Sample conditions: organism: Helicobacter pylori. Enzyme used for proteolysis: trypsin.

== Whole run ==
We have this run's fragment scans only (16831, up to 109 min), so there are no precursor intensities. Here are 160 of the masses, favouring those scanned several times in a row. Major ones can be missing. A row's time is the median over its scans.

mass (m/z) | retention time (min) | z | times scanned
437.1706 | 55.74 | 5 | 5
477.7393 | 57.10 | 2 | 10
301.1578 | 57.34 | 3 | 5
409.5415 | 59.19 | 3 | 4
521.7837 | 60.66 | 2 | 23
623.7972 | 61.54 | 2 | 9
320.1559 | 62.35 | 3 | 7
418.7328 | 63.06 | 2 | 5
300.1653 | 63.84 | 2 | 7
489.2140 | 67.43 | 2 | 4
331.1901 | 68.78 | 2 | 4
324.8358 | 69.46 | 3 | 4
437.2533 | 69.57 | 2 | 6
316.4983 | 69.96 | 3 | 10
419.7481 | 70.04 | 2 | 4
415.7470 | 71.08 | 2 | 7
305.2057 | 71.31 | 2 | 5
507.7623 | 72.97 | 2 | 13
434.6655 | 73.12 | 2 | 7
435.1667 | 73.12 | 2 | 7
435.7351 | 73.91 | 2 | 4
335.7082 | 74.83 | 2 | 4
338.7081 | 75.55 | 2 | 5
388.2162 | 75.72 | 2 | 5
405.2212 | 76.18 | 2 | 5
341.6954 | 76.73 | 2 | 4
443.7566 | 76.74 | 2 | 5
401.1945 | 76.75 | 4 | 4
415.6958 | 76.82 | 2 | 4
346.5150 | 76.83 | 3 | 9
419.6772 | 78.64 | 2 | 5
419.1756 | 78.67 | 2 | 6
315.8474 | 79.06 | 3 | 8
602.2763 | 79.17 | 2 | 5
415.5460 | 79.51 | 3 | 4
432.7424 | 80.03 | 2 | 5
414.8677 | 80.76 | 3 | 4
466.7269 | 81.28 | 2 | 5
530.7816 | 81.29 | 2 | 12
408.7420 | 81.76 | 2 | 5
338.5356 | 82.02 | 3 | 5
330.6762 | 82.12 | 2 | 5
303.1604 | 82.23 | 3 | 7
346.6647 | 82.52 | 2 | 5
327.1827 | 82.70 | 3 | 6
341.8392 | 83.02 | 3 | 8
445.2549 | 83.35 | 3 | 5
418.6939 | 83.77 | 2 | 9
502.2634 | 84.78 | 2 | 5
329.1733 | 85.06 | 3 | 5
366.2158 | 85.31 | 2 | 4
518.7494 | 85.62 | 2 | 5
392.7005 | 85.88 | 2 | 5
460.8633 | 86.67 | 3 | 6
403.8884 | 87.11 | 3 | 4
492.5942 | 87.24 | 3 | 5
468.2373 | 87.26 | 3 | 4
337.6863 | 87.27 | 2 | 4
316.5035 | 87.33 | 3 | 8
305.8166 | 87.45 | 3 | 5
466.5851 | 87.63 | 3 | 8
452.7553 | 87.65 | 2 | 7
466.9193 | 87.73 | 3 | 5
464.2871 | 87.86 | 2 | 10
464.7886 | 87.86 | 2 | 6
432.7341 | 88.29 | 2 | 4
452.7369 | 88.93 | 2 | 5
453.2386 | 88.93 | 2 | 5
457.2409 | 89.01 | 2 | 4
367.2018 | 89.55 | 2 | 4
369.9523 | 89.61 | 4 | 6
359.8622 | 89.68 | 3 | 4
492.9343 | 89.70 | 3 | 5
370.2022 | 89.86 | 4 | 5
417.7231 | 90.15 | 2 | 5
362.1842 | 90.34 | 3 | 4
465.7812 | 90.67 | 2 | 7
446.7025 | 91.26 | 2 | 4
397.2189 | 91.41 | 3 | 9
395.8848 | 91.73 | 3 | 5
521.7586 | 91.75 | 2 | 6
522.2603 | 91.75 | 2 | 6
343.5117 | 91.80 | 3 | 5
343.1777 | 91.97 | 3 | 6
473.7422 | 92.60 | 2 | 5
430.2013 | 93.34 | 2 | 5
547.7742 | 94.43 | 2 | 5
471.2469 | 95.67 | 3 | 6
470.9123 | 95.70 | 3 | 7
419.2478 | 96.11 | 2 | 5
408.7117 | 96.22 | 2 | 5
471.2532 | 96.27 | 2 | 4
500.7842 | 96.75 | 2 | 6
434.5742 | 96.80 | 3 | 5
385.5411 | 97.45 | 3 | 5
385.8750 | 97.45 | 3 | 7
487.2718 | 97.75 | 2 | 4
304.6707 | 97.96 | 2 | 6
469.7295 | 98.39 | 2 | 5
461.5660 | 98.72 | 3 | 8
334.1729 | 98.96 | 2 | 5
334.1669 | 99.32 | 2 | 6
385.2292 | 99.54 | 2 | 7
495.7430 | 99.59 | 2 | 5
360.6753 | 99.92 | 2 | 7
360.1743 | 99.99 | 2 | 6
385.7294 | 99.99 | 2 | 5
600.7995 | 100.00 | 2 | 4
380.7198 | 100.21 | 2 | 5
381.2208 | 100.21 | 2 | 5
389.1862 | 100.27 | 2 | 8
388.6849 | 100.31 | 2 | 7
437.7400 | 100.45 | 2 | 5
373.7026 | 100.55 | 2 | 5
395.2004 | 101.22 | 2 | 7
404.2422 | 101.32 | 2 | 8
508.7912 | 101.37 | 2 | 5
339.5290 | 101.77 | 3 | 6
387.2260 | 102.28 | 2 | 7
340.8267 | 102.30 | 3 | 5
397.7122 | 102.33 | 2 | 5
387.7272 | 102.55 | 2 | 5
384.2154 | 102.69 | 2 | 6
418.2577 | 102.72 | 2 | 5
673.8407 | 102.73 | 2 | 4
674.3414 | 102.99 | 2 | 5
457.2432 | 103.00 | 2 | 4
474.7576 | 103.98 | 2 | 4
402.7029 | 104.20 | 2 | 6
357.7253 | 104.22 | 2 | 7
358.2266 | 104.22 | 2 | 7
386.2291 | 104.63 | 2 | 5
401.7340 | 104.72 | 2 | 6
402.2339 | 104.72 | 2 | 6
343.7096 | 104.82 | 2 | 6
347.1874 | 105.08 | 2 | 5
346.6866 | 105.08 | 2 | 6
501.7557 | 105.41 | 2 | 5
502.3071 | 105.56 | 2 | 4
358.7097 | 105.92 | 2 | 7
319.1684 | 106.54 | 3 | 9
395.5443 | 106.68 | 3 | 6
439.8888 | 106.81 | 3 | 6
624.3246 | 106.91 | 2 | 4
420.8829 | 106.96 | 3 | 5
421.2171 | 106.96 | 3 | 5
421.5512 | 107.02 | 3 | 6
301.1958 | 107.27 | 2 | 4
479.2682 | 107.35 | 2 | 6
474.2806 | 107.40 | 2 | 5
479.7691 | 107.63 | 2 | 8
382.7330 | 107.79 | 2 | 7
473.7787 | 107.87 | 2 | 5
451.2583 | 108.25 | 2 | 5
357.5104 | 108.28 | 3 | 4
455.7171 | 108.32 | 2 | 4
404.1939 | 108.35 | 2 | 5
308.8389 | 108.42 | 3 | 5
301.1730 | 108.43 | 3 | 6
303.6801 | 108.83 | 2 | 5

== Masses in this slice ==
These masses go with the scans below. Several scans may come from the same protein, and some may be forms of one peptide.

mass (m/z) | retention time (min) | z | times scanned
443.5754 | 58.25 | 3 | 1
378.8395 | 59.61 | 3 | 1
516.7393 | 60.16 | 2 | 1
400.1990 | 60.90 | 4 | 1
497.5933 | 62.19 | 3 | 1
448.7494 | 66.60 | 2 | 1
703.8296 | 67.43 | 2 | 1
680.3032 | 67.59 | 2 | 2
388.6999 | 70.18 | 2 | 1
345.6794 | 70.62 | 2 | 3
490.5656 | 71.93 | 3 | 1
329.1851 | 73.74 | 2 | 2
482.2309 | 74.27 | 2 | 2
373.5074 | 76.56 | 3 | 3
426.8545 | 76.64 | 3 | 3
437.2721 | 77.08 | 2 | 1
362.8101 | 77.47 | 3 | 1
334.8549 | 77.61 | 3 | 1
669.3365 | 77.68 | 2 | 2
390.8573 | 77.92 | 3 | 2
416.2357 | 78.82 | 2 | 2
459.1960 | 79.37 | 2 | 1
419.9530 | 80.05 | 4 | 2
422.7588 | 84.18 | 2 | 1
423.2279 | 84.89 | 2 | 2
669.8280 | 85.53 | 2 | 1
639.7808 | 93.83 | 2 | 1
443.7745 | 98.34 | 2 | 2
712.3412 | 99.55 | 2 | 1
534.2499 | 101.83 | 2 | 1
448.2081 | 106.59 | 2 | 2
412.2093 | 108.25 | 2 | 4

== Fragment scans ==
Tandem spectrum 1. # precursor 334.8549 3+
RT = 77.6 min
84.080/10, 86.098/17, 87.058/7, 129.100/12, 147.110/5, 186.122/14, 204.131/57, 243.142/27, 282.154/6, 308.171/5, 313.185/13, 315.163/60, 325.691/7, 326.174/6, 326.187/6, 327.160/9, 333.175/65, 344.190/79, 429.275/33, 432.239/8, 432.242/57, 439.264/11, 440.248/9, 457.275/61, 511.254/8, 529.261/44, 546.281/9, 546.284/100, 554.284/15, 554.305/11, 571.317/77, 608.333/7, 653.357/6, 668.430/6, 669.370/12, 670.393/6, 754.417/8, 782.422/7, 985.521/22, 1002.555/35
First choice: KNTLNVEGK (confidence 99%)
Source protein: a variant or close relative of Lipoprotein (RGC53_02065, A0A855VLK6)
Explained peaks: 84.080 [Imm-K-NH3], 86.098 [Imm-L/I], 129.100 [y1-H2O], 147.110 [y1], 186.122 [y2-H2O], 204.131 [y2], 243.142 [b2], 315.163 [y3-H2O], 326.174 [b3-H2O], 327.160 [b3-NH3], 333.175 [y3], 344.190 [b3], 429.275 [a4], 432.242 [y4], 439.264 [b4-H2O], 440.248 [b4-NH3], 457.275 [b4], 529.261 [y5-NH3], 546.284 [y5], 554.284 [b5-NH3], 571.317 [b5], 653.357 [b6-NH3], 670.393 [b6], 1002.555 [precursor]

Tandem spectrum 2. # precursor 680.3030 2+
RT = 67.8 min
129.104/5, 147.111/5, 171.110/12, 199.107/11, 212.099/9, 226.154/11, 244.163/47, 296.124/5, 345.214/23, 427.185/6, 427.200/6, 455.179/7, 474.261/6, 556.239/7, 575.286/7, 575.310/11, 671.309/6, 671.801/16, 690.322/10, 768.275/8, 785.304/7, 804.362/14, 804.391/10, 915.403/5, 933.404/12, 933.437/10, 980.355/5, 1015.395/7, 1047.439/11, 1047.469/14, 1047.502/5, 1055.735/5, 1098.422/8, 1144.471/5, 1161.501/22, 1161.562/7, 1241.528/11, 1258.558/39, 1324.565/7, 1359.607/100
First choice: TPNNENDTETPK (confidence 99%)
Source protein: Poly E-rich protein (HGK51_01640, A0ABD7CB17)
Explained peaks: 129.104 [y1-H2O], 147.111 [y1], 171.110 [a2], 199.107 [b2], 226.154 [y2-H2O], 244.163 [y2], 296.124 [b3-NH3], 345.214 [y3], 427.200 [b4], 474.261 [y4], 556.239 [b5], 575.310 [y5], 671.309 [precursor-H2O^2+], 671.801 [precursor-NH3^2+], 690.322 [y6], 768.275 [b7-NH3], 785.304 [b7], 804.362 [y7], 915.403 [y8-H2O], 933.404 [y8], 1015.395 [b9], 1047.469 [y9], 1098.422 [b10-H2O], 1144.471 [y10-NH3], 1161.501 [y10], 1241.528 [y11-NH3], 1258.558 [y11], 1359.607 [precursor]

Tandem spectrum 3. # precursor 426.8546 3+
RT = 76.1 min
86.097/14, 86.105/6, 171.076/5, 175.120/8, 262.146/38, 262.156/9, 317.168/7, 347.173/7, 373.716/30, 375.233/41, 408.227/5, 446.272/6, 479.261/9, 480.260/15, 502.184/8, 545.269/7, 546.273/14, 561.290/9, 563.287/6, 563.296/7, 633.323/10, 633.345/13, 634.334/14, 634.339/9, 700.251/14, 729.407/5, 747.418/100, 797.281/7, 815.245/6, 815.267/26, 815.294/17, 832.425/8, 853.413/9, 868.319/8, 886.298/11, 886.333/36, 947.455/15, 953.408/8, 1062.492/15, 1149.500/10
First choice: ESDDRDDAISR (confidence 99%)
Source protein: ATP synthase epsilon chain (atpC, P56084)
Explained peaks: 86.097 [Imm-L/I], 175.120 [y1], 375.233 [y3], 446.272 [y4], 502.184 [internal DDRD], 561.290 [y5], 700.251 [b6-H2O], 815.267 [b7-H2O], 832.425 [y7], 886.333 [b8-H2O], 947.455 [y8], 1062.492 [y9], 1149.500 [y10]

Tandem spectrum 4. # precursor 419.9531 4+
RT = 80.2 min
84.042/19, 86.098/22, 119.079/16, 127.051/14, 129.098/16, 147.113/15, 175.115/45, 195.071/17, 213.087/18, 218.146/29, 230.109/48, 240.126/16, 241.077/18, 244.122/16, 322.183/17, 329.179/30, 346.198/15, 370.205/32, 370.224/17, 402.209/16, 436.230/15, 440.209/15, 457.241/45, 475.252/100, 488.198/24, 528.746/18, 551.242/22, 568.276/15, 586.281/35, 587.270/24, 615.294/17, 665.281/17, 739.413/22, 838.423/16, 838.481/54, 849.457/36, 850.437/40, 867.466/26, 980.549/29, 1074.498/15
First choice: EQESIKEETQEQAK (confidence 90%)
Source protein: a variant or close relative of Poly E-rich protein (HGK51_01640, A0ABD7CB17)
Explained peaks: 86.098 [Imm-L/I], 147.113 [y1], 329.179 [y3-NH3], 457.241 [y4-H2O], 475.252 [y4], 488.198 [internal EETQ], 528.746 [b9-H2O^2+], 586.281 [y5-NH3], 587.270 [b5], 1074.498 [b9]

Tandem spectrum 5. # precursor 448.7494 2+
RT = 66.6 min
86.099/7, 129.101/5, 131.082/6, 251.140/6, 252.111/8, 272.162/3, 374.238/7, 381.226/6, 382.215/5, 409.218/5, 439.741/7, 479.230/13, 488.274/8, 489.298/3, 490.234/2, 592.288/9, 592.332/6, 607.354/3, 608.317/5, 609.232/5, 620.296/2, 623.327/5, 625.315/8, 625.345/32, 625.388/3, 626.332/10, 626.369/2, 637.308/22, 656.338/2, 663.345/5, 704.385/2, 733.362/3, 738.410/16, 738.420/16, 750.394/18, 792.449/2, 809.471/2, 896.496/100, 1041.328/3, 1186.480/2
First choice: SALHNNIK (confidence 99%)
Source protein: tRNA dimethylallyltransferase (miaA, O25961)
Explained peaks: 86.099 [Imm-L/I], 131.082 [a2], 272.162 [b3], 374.238 [y3], 381.226 [a4], 409.218 [b4], 439.741 [precursor-H2O^2+], 488.274 [y4], 608.317 [y5-NH3], 625.345 [y5], 637.308 [b6], 733.362 [b7-NH3], 738.420 [y6], 750.394 [b7], 792.449 [y7-NH3], 809.471 [y7], 896.496 [precursor]

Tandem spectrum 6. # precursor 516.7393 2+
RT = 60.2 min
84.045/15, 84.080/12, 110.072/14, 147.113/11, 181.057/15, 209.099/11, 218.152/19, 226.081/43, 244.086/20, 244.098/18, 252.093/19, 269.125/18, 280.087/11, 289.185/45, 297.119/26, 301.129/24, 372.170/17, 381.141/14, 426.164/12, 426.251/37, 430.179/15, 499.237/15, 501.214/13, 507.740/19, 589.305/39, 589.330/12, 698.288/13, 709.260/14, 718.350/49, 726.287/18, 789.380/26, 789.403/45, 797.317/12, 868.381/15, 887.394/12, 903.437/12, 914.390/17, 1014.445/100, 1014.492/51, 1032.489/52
First choice: ENAEYHAAK (confidence 99%)
Source protein: Transcription elongation factor GreA (greA, P64275)
Explained peaks: 84.045 [Imm-E-H2O], 84.080 [Imm-K-NH3], 110.072 [Imm-H], 147.113 [y1], 218.152 [y2], 226.081 [b2-H2O], 289.185 [y3], 297.119 [b3-H2O], 301.129 [internal YH], 426.164 [b4-H2O], 426.251 [y4], 507.740 [precursor-H2O^2+], 589.305 [y5], 718.350 [y6], 726.287 [b6-H2O], 789.380 [y7], 797.317 [b7-H2O], 903.437 [y8]

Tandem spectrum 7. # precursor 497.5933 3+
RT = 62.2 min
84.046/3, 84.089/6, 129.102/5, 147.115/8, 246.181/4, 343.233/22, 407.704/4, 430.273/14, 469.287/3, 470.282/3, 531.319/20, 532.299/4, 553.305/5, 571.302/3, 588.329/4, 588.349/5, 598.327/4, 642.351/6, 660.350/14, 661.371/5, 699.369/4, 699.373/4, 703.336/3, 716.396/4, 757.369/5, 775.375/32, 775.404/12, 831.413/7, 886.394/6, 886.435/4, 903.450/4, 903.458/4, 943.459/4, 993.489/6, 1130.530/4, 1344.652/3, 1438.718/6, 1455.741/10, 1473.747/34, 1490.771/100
First choice: KKTETQDETSPVK (confidence 99%)
Source protein: Cag pathogenicity island protein (HP0527, Q75XH1)
Explained peaks: 129.102 [b2^2+], 147.115 [y1], 246.181 [y2], 343.233 [y3], 407.704 [b7-NH3^2+], 430.273 [y4], 531.319 [y5], 571.302 [b5-NH3], 588.329 [b5], 642.351 [y6-H2O], 660.350 [y6], 699.369 [b6-NH3], 716.396 [b6], 757.369 [y7-H2O], 775.375 [y7], 831.413 [b7], 903.450 [y8], 1130.530 [b10-H2O], 1344.652 [b12], 1490.771 [precursor]

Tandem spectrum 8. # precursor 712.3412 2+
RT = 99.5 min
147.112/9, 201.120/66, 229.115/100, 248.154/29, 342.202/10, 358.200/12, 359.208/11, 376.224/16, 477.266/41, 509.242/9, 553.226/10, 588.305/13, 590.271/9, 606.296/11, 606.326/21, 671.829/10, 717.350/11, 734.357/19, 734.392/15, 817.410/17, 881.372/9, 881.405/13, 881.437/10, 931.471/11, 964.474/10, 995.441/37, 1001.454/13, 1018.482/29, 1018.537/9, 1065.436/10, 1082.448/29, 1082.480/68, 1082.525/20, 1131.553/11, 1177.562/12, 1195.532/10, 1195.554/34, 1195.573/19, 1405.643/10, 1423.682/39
First choice: VELSNM(ox)QETQTK (confidence 90%)
Source protein: Phosphoenolpyruvate synthase (ppsA, Q9ZMV4)
Explained peaks: 147.112 [y1], 201.120 [a2], 229.115 [b2], 342.202 [b3], 376.224 [y3], 477.266 [y4], 588.305 [y5-H2O], 717.350 [y6-NH3], 734.357 [y6], 881.405 [y7], 995.441 [y8], 1018.482 [y9-CH4SO], 1065.436 [y9-NH3], 1082.480 [y9], 1131.553 [y10-CH4SO], 1177.562 [y10-H2O], 1195.554 [y10]

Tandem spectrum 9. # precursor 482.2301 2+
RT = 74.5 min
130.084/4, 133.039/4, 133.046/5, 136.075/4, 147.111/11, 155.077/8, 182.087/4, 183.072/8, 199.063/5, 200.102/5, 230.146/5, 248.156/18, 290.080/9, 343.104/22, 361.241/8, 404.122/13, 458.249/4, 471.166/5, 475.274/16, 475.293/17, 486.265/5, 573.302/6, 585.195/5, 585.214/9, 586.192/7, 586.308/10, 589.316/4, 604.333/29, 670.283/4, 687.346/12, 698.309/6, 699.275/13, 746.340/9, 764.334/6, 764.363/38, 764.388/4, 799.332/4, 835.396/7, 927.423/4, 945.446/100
First choice: QAC(cam)ENLTK (confidence 99%)
Source protein: Putative beta-lactamase HcpE (hcpE, O25021)
Explained peaks: 130.084 [y1-NH3], 147.111 [y1], 200.102 [b2], 230.146 [y2-H2O], 248.156 [y2], 290.080 [internal C(cam)E], 343.104 [b3-NH3], 361.241 [y3], 404.122 [internal C(cam)EN], 471.166 [b4-H2O], 475.293 [y4], 585.214 [b5-H2O], 586.192 [b5-NH3], 586.308 [y5-H2O], 604.333 [y5], 699.275 [b6-NH3], 746.340 [y6-H2O], 764.363 [y6], 799.332 [b7-H2O], 835.396 [y7]

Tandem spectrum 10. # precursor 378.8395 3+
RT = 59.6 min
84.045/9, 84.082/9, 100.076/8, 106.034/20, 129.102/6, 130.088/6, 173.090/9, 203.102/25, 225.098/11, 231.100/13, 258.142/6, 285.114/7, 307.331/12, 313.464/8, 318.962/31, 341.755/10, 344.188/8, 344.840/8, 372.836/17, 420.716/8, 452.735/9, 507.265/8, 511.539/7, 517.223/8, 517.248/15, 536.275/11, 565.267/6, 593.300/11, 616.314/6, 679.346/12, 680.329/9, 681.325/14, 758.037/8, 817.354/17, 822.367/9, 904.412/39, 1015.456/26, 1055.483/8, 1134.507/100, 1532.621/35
First choice: TESHSGM(ox)LEK (confidence 45%); TESHSGM(ox)IEK (confidence 45%)
Source protein: NAD(P)/FAD-dependent oxidoreductase (RGC63_01640, A0AAW9KP34)
Explained peaks under the best match: 84.045 [Imm-E-H2O], 84.082 [Imm-K-NH3], 129.102 [y1-H2O], 130.088 [y1-NH3], 203.102 [a2], 231.100 [b2], 258.142 [y2-H2O], 372.836 [precursor-H2O^3+], 536.275 [y4], 593.300 [y5], 680.329 [y6], 904.412 [y8], 1015.456 [y9-H2O], 1134.507 [precursor]

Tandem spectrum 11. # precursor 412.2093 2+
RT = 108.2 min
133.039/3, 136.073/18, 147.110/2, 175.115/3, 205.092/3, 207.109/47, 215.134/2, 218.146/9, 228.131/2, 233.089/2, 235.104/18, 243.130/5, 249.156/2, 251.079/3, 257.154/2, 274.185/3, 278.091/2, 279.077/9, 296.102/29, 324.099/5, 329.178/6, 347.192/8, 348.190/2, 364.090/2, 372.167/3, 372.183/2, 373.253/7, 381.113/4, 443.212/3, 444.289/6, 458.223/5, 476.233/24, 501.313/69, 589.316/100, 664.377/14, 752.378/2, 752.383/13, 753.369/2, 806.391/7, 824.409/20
First choice: AYLEEAK (confidence 99%)
Source protein: a variant or close relative of Cag pathogenicity island protein (HP0527, Q75XH1)
Explained peaks: 136.073 [Imm-Y], 147.110 [y1], 207.109 [a2], 218.146 [y2], 235.104 [b2], 243.130 [internal LE], 329.178 [y3-H2O], 347.192 [y3], 348.190 [b3], 443.212 [internal LEEA], 458.223 [y4-H2O], 476.233 [y4], 589.316 [y5], 752.383 [y6]
Likely interfering peptide: C(cam)YGAVVR/2 at m/z 412.71, with 274.185 [y2], 324.099 [b2], 373.253 [y3], 444.289 [y4], 501.313 [y5], 664.377 [y6]

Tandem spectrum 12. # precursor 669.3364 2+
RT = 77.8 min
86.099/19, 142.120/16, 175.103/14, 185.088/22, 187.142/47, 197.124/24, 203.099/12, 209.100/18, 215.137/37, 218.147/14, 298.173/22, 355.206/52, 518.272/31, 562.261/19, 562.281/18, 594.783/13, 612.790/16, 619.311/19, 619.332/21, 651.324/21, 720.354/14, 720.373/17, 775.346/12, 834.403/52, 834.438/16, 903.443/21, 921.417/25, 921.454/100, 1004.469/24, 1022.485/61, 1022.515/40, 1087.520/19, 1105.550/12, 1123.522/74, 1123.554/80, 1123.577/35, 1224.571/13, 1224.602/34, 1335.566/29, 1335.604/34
First choice: ITTTSNTTYHAK (confidence 99%)
Source protein: NAD(P)/FAD-dependent oxidoreductase (RGC63_01640, A0AAW9KP34)
Explained peaks: 86.099 [Imm-L/I], 185.088 [internal TT-H2O], 187.142 [a2], 197.124 [b2-H2O], 203.099 [internal TT], 209.100 [internal HA], 215.137 [b2], 218.147 [y2], 298.173 [b3-H2O], 355.206 [y3], 518.272 [y4], 562.281 [y10^2+], 612.790 [y11^2+], 619.311 [y5], 720.373 [y6], 834.403 [y7], 903.443 [y8-H2O], 921.454 [y8], 1004.469 [y9-H2O], 1022.485 [y9], 1123.522 [y10], 1224.571 [y11]

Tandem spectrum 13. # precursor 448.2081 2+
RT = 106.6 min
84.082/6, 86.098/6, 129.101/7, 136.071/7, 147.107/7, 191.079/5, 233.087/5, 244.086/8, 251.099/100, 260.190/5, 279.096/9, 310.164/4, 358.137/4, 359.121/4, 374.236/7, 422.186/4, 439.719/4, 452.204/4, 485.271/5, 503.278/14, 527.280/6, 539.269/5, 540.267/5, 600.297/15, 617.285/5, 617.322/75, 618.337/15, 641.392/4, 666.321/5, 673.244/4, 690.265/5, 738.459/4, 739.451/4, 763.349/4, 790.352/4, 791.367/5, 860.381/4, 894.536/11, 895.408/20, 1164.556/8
First choice: DYNENLK (confidence 40%)
Source protein: Histidine--tRNA ligase (hisS, P56455), if the peptide is right
Explained peaks: 84.082 [Imm-K-NH3], 86.098 [Imm-L/I], 129.101 [y1-H2O], 251.099 [a2], 279.096 [b2], 358.137 [internal NEN], 374.236 [y3], 485.271 [y4-H2O], 503.278 [y4], 600.297 [y5-NH3], 617.322 [y5], 763.349 [y6-NH3]

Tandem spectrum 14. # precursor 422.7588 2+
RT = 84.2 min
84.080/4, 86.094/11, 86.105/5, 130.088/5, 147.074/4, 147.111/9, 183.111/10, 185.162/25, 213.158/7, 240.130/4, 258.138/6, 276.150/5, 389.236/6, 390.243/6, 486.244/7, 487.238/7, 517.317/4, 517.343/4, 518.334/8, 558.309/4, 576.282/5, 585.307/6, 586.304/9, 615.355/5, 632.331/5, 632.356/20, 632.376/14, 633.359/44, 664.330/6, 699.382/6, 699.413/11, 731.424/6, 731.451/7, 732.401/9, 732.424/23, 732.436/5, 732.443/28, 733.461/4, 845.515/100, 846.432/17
First choice: IVDKLEK (confidence 99%)
Source protein: Histidine--tRNA ligase (hisS, P56455)
Explained peaks: 84.080 [Imm-K-NH3], 86.094 [Imm-L/I], 147.111 [y1], 185.162 [a2], 213.158 [b2], 276.150 [y2], 389.236 [y3], 632.356 [y5], 731.424 [y6]

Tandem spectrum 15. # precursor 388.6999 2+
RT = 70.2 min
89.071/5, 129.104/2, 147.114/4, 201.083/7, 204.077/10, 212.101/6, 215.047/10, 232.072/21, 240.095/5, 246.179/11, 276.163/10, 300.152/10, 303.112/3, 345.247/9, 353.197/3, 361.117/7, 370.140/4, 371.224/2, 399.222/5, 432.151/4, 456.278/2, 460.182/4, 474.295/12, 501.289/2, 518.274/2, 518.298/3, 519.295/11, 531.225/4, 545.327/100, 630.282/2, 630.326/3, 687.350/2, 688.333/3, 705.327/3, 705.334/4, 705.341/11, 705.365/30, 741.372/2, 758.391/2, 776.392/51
First choice: AC(cam)AEVVK (confidence 99%)
Source protein: Branched-chain-amino-acid aminotransferase (ilvE, A0ABD7CEI6)
Explained peaks: 147.114 [y1], 204.077 [a2], 232.072 [b2], 246.179 [y2], 300.152 [internal AEV], 303.112 [b3], 345.247 [y3], 361.117 [internal C(cam)AE], 399.222 [internal AEVV], 432.151 [b4], 456.278 [y4-H2O], 460.182 [internal C(cam)AEV], 474.295 [y4], 531.225 [b5], 545.327 [y5], 630.282 [b6], 687.350 [y6-H2O], 688.333 [y6-NH3], 705.365 [y6], 776.392 [precursor]

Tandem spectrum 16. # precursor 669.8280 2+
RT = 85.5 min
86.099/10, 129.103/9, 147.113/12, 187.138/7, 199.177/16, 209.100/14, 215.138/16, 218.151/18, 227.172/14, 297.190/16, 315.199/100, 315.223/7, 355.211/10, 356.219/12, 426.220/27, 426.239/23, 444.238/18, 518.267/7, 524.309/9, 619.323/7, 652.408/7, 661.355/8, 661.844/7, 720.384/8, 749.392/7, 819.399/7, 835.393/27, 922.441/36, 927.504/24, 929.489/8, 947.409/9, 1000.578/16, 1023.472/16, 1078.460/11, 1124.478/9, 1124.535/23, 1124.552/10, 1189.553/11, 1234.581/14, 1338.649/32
Compared with scan 12, the neutral mass is about 0.98 Da heavier. Shared peaks include scan 12's b2, y2, y3, y4 and y5. Shifted by that mass: that scan's y7 to 835.393, y8 to 922.441, y9 to 1023.472.
First choice: ITTTSN(deam)TTYHAK (confidence 95%)
Source protein: NAD(P)/FAD-dependent oxidoreductase (RGC63_01640, A0AAW9KP34)
Explained peaks: 86.099 [Imm-L/I], 129.103 [y1-H2O], 147.113 [y1], 215.138 [b2], 218.151 [y2], 355.211 [y3], 518.267 [y4], 619.323 [y5], 835.393 [y7], 922.441 [y8], 1023.472 [y9], 1124.535 [y10]

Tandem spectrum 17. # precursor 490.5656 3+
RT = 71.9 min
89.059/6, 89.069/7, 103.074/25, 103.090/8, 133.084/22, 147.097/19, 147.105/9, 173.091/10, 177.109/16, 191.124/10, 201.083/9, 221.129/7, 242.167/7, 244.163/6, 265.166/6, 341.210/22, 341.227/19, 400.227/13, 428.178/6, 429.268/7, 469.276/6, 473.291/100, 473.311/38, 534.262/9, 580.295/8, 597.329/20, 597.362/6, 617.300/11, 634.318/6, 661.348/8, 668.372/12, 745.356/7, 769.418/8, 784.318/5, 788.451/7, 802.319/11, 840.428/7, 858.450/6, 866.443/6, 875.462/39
First choice: AEEQENTAQQPPK (confidence 99%)
Source protein: Flagellar protein FliL (fliL, A0AB37V1A8)
Explained peaks: 173.091 [a2], 201.083 [b2], 244.163 [y2], 469.276 [y4], 597.329 [y5], 668.372 [y6], 769.418 [y7], 784.318 [b7-H2O], 802.319 [b7], 866.443 [y8-NH3]

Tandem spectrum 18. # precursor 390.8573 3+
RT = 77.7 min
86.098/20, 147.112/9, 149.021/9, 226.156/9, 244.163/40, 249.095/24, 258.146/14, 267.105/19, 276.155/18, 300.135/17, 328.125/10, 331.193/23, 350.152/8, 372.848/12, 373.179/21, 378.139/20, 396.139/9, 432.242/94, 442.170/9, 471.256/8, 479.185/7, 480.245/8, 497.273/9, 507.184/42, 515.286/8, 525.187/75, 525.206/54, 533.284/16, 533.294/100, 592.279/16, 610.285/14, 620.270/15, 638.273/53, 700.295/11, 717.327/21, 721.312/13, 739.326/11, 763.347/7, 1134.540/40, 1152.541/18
First choice: EHEEITTSPK (confidence 99%)
Source protein: Cag pathogenicity island protein (HP0527, Q75XH1)
Explained peaks: 86.098 [Imm-L/I], 147.112 [y1], 226.156 [y2-H2O], 244.163 [y2], 249.095 [b2-H2O], 258.146 [y5-H2O^2+], 267.105 [b2], 331.193 [y3], 378.139 [b3-H2O], 432.242 [y4], 507.184 [b4-H2O], 515.286 [y5-H2O], 525.187 [b4], 533.294 [y5], 620.270 [b5-H2O], 638.273 [b5], 721.312 [b6-H2O], 739.326 [b6]

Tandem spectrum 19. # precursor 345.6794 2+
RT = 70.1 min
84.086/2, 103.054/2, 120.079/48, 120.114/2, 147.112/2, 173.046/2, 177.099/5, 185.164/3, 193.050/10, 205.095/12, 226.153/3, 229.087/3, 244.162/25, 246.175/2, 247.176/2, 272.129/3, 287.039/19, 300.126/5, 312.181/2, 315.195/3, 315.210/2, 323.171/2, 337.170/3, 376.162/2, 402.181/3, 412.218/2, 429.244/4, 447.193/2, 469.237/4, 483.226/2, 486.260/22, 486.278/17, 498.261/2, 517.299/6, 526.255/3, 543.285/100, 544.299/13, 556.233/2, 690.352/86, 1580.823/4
First choice: FGGNAPK (confidence 99%)
Source protein: a variant or close relative of YbhB/YbcL family Raf kinase inhibitor-like protein (EC518_02380, A0A438XX71)
Explained peaks: 120.079 [Imm-F], 147.112 [y1], 177.099 [a2], 205.095 [b2], 226.153 [y2-H2O], 244.162 [y2], 300.126 [internal GGNA], 315.195 [y3], 337.170 [precursor-NH3^2+], 376.162 [b4], 412.218 [y4-NH3], 429.244 [y4], 447.193 [b5], 469.237 [y5-NH3], 486.260 [y5], 526.255 [y6-NH3], 543.285 [y6], 690.352 [precursor]

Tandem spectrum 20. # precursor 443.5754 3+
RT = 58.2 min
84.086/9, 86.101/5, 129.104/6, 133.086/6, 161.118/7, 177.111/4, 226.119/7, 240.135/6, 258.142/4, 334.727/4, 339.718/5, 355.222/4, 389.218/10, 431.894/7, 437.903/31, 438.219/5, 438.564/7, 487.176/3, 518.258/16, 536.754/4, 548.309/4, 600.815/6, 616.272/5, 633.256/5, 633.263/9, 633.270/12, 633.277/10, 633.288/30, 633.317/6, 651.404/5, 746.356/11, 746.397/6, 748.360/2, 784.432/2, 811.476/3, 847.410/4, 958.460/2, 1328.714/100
First choice: KKPQTLDENQK (confidence 99%)
Source protein: ATP-dependent metallopeptidase FtsH/Yme1/Tma family protein (EC574_00480, A0A438ZPZ5)
Explained peaks: 129.104 [b2^2+], 258.142 [y2-NH3], 339.718 [b6-H2O^2+], 389.218 [y3], 437.903 [precursor-NH3^3+], 518.258 [y4], 600.815 [y10^2+], 633.288 [y5], 746.356 [y6], 811.476 [b7], 847.410 [y7], 958.460 [y8-NH3], 1328.714 [precursor]

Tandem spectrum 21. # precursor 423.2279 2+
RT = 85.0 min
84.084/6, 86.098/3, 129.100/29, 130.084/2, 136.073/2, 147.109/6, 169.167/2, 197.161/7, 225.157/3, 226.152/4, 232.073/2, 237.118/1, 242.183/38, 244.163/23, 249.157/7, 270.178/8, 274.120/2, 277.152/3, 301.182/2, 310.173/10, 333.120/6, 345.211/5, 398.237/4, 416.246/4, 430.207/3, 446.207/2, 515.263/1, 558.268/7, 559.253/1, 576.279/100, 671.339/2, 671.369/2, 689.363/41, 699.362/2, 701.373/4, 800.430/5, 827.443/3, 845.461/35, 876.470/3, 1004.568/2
First choice: (cam)-VIC(cam)ATPK (confidence 80%)
Source protein: Large ribosomal subunit protein bL36 (rpmJ, P56058), if the peptide is right
Explained peaks: 86.098 [Imm-L/I], 129.100 [a1], 130.084 [y1-NH3], 147.109 [y1], 226.152 [y2-H2O], 232.073 [internal C(cam)A], 242.183 [a2], 244.163 [y2], 270.178 [b2], 274.120 [internal IC(cam)], 333.120 [internal C(cam)AT], 345.211 [y3], 398.237 [y4-H2O], 416.246 [y4], 430.207 [b3], 446.207 [internal IC(cam)AT], 558.268 [y5-H2O], 559.253 [y5-NH3], 576.279 [y5], 671.339 [y6-H2O], 689.363 [y6], 699.362 [b6]

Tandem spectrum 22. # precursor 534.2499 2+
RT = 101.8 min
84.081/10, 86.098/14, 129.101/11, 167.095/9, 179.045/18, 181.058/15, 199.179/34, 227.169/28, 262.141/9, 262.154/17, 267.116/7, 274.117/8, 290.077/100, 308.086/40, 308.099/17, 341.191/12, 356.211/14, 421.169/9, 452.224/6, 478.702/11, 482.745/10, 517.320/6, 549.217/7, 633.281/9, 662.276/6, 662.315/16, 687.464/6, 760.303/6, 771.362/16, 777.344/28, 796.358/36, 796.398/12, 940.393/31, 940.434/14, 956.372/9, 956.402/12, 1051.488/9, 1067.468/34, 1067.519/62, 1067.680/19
First choice: KYNIGDDSR (confidence 90%)
Source protein: site-specific DNA-methyltransferase (adenine-specific) (AA973_06150, A0A1A9HAG4)
Explained peaks: 84.081 [Imm-K-NH3], 86.098 [Imm-L/I], 262.154 [y2], 549.217 [y5], 662.315 [y6], 1067.519 [precursor]

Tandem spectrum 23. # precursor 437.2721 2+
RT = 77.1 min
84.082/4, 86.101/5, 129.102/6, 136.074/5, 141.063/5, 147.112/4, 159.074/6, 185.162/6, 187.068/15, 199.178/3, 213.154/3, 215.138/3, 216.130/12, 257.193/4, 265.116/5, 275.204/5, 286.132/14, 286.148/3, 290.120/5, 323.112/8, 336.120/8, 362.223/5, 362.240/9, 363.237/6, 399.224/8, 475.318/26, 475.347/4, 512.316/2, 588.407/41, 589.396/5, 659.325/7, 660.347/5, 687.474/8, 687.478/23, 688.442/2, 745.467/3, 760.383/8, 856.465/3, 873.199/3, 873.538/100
First choice: GEVIISKK (confidence 99%)
Source protein: DNA ligase (ligA, A0AAE7P7U8)
Explained peaks: 84.082 [Imm-K-NH3], 129.102 [y1-H2O], 147.112 [y1], 159.074 [a2], 187.068 [b2], 275.204 [y2], 362.240 [y3], 399.224 [b4], 475.318 [y4], 512.316 [b5], 588.407 [y5], 687.478 [y6], 873.538 [precursor]

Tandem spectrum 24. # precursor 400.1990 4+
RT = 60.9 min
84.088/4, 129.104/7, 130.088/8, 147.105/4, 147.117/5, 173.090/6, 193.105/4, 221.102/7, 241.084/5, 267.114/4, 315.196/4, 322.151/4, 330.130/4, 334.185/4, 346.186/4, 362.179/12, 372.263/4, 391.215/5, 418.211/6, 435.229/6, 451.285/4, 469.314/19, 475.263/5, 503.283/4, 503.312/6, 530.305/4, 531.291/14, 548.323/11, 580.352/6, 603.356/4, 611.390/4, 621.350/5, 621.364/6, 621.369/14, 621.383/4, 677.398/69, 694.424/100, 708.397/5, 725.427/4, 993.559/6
First choice: AEEQENTAQQPPKK (confidence 90%)
Source protein: Flagellar protein FliL (fliL, A0AB37V1A8)
Explained peaks: 130.088 [y1-NH3], 173.090 [a2], 330.130 [b3], 372.263 [y3], 469.314 [y4], 580.352 [y5-NH3], 708.397 [y6-NH3], 725.427 [y6], 993.559 [y9-H2O]

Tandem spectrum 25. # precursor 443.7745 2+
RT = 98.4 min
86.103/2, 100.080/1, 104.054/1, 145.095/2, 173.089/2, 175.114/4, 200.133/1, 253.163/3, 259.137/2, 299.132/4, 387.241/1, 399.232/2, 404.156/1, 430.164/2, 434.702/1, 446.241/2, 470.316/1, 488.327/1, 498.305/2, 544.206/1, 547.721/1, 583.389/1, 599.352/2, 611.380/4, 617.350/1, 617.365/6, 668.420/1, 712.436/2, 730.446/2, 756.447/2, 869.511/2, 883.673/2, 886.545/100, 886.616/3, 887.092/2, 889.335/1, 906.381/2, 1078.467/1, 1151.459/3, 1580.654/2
First choice: LREVITR (confidence 99%)
Source protein: a variant or close relative of Serine--tRNA ligase (serS, P56458)
Explained peaks: 253.163 [b2-NH3], 259.137 [y2-NH3], 387.241 [y6^2+], 399.232 [b3], 470.316 [y4-H2O], 488.327 [y4], 498.305 [b4], 599.352 [y5-H2O], 611.380 [b5], 617.365 [y5], 712.436 [b6], 756.447 [y6-NH3], 886.545 [precursor]

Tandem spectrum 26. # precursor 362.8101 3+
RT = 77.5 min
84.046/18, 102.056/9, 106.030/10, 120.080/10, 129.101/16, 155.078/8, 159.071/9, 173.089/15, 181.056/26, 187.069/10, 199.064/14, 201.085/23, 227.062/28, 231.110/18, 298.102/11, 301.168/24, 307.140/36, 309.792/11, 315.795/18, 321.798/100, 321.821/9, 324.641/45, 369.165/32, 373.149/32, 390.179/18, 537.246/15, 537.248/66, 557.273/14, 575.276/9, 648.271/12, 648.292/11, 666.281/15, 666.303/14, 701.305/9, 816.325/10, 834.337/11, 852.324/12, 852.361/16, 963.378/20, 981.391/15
First choice: not identified

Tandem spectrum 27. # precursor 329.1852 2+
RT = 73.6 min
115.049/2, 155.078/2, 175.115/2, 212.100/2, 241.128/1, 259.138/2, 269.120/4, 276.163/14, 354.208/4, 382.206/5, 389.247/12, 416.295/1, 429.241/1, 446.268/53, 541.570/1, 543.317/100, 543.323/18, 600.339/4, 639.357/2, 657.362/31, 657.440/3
First choice: GGPGITR (confidence 99%)
Source protein: Urease accessory protein UreG (ureG, Q09066)
Explained peaks: 115.049 [b2], 175.115 [y1], 212.100 [b3], 241.128 [a4], 259.138 [y2-NH3], 269.120 [b4], 276.163 [y2], 354.208 [a5], 382.206 [b5], 389.247 [y3], 429.241 [y4-NH3], 446.268 [y4], 543.323 [y5], 600.339 [y6], 657.362 [precursor]

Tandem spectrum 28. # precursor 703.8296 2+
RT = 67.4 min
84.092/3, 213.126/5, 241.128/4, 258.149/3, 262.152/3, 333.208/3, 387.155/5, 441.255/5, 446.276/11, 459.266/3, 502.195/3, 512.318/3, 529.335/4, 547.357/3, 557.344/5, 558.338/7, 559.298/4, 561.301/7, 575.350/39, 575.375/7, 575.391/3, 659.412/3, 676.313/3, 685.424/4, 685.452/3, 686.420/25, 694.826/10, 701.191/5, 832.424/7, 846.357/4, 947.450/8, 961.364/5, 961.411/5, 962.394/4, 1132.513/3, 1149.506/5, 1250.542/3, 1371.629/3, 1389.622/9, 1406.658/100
Against scan 3, this peptide measures about 128.10 Da heavier. Shared peaks include that scan's y4, y5, y7, y8 and y10.
First choice: KESDDRDDAISR (confidence 90%)
Source protein: ATP synthase epsilon chain (atpC, P56084)
Explained peaks: 258.149 [b2], 262.152 [y2], 446.276 [y4], 561.301 [y5], 676.313 [y6], 694.826 [precursor-H2O^2+], 832.424 [y7], 846.357 [b7], 947.450 [y8], 1149.506 [y10]

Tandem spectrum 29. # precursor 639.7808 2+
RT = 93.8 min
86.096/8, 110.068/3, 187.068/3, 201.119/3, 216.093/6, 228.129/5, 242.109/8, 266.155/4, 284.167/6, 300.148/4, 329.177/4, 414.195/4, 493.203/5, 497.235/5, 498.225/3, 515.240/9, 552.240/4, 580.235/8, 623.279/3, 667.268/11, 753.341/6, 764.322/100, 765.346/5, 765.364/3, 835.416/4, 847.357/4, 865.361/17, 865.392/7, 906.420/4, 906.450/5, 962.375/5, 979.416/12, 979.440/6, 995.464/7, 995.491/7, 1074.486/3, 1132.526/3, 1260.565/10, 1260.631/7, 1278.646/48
First choice: ADLNTPSSGC(cam)EK (confidence 99%)
Source protein: LapA family protein (AM496_05400, A0ABD4B5L0)
Explained peaks: 86.096 [Imm-L/I], 187.068 [b2], 300.148 [b3], 329.177 [internal LNT], 414.195 [b4], 493.203 [y4], 497.235 [b5-H2O], 498.225 [b5-NH3], 515.240 [b5], 580.235 [y5], 667.268 [y6], 764.322 [y7], 847.357 [y8-H2O], 865.361 [y8], 962.375 [y9-NH3], 979.416 [y9], 1074.486 [y10-H2O]

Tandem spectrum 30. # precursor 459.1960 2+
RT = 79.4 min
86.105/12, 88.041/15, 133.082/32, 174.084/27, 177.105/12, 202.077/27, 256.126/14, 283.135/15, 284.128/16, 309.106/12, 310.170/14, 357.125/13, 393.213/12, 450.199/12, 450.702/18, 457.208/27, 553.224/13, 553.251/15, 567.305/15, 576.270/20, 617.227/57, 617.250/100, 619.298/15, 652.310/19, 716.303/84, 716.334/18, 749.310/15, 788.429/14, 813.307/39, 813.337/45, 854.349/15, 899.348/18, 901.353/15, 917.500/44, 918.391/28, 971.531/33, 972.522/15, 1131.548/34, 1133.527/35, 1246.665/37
First choice: NSVC(cam)M(ox)YK (confidence 90%)
Source protein: Poly E-rich protein (HGK51_01640, A0ABD7CB17)
Explained peaks: 283.135 [b3-H2O], 284.128 [b3-NH3], 393.213 [y3-CH4SO], 450.199 [precursor-H2O^2+], 457.208 [y3], 617.250 [y4], 652.310 [y5-CH4SO], 716.303 [y5]

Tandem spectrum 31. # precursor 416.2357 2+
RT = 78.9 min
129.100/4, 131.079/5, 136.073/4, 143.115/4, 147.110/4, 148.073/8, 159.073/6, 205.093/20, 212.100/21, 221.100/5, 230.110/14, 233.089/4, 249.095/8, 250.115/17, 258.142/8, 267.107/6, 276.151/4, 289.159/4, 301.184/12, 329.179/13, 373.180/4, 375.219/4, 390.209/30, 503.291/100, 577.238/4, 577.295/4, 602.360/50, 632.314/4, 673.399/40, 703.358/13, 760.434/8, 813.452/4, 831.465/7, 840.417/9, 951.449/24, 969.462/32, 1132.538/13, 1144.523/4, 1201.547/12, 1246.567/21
First choice: ASAVITNR (confidence 99%)
Source protein: Phosphoenolpyruvate synthase (ppsA, Q9ZMV4)
Explained peaks: 131.079 [a2], 212.100 [b3-H2O], 230.110 [b3], 258.142 [internal SAV], 289.159 [y2], 301.184 [a4], 329.179 [b4], 373.180 [y3-NH3], 390.209 [y3], 503.291 [y4], 602.360 [y5], 673.399 [y6], 760.434 [y7], 831.465 [precursor]

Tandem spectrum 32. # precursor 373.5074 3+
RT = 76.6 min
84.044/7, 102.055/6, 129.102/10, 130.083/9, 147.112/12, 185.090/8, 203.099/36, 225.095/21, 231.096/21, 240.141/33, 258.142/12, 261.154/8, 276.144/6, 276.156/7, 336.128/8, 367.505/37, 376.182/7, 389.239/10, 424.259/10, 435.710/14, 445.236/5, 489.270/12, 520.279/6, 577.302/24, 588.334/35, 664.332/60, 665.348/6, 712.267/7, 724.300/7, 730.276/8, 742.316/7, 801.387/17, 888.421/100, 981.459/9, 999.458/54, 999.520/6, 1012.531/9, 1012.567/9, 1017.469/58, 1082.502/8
First choice: TESHSGMLEK (confidence 50%); TESHSGMIEK (confidence 50%)
Source protein: NAD(P)/FAD-dependent oxidoreductase (RGC63_01640, A0AAW9KP34)
Explained peaks under the best match: 84.044 [Imm-E-H2O], 102.055 [Imm-E], 129.102 [y1-H2O], 147.112 [y1], 203.099 [a2], 231.096 [b2], 258.142 [y2-H2O], 276.156 [y2], 367.505 [precursor-H2O^3+], 389.239 [y3], 435.710 [y8-H2O^2+], 520.279 [y4], 577.302 [y5], 664.332 [y6], 712.267 [b7-H2O], 730.276 [b7], 801.387 [y7], 888.421 [y8], 999.458 [y9-H2O], 1017.469 [y9]

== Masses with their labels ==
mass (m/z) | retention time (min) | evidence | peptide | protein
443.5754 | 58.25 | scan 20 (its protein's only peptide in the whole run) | KKPQTLDENQK | ATP-dependent metallopeptidase FtsH/Yme1/Tma family protein (A0A438ZPZ5) (rests on one peptide)
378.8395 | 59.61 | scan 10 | TESHSGM(ox)LEK (I or L uncertain) | NAD(P)/FAD-dependent oxidoreductase (A0AAW9KP34)
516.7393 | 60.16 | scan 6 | ENAEYHAAK | greA
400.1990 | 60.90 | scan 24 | AEEQENTAQQPPKK | fliL
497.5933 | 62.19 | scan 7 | KKTETQDETSPVK | Cag pathogenicity island protein (Q75XH1)
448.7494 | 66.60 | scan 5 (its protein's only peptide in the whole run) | SALHNNIK | miaA (rests on one peptide)
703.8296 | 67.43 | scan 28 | KESDDRDDAISR | atpC
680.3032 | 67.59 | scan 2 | TPNNENDTETPK | Poly E-rich protein (A0ABD7CB17)
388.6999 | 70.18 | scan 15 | AC(cam)AEVVK | ilvE
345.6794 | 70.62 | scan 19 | FGGNAPK | a variant or close relative of YbhB/YbcL family Raf kinase inhibitor-like protein (A0A438XX71)
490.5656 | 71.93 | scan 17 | AEEQENTAQQPPK | fliL
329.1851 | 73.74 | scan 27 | GGPGITR | ureG
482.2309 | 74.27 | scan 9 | QAC(cam)ENLTK | hcpE
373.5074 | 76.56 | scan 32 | TESHSGMLEK (I or L uncertain) | NAD(P)/FAD-dependent oxidoreductase (A0AAW9KP34)
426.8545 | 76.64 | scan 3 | ESDDRDDAISR | atpC
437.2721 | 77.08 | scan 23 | GEVIISKK | ligA
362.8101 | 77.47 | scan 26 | unlabelled | -
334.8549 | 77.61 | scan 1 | KNTLNVEGK | a variant or close relative of Lipoprotein (A0A855VLK6)
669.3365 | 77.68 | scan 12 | ITTTSNTTYHAK | NAD(P)/FAD-dependent oxidoreductase (A0AAW9KP34)
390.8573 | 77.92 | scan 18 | EHEEITTSPK | Cag pathogenicity island protein (Q75XH1)
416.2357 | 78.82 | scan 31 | ASAVITNR | ppsA
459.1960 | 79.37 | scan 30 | NSVC(cam)M(ox)YK | Poly E-rich protein (A0ABD7CB17)
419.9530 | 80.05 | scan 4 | EQESIKEETQEQAK | a variant or close relative of Poly E-rich protein (A0ABD7CB17)
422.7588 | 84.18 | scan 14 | IVDKLEK | hisS
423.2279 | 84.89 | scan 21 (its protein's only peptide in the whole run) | (cam)-VIC(cam)ATPK (uncertain) | rpmJ, if the peptide is right (rests on one peptide)
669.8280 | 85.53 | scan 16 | ITTTSN(deam)TTYHAK | NAD(P)/FAD-dependent oxidoreductase (A0AAW9KP34)
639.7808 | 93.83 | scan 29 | ADLNTPSSGC(cam)EK | LapA family protein (A0ABD4B5L0)
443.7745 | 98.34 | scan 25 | LREVITR | a variant or close relative of serS
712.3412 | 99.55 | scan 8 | VELSNM(ox)QETQTK | ppsA
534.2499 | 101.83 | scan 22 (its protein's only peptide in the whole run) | KYNIGDDSR | site-specific DNA-methyltransferase (adenine-specific) (A0A1A9HAG4) (rests on one peptide)
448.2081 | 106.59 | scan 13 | DYNENLK (only a guess) | hisS, if the peptide is right
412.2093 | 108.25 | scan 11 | AYLEEAK | a variant or close relative of Cag pathogenicity island protein (Q75XH1)

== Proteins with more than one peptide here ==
- Scans 2, 4 and 30: 3 peptides of Poly E-rich protein (HGK51_01640, A0ABD7CB17) or of its close relatives.
- Scans 3 and 28: 2 peptides of ATP synthase epsilon chain (atpC, P56084). These scans cover residues 87-98 of its 123 residues.
- Scans 7, 11 and 18: 3 peptides of Cag pathogenicity island protein (HP0527, Q75XH1) or of its close relatives.
- Scans 8 and 31: 2 peptides of Phosphoenolpyruvate synthase (ppsA, Q9ZMV4). These scans cover residues 417-424 and 483-494 of its 812 residues.
- Scans 10, 12, 16 and 32: 2 peptides of NAD(P)/FAD-dependent oxidoreductase (RGC63_01640, A0AAW9KP34). These scans cover residues 38-47 and 113-124 of its 324 residues.
- Scans 17 and 24: 2 peptides of Flagellar protein FliL (fliL, A0AB37V1A8). These scans cover residues 2-15 of its 183 residues.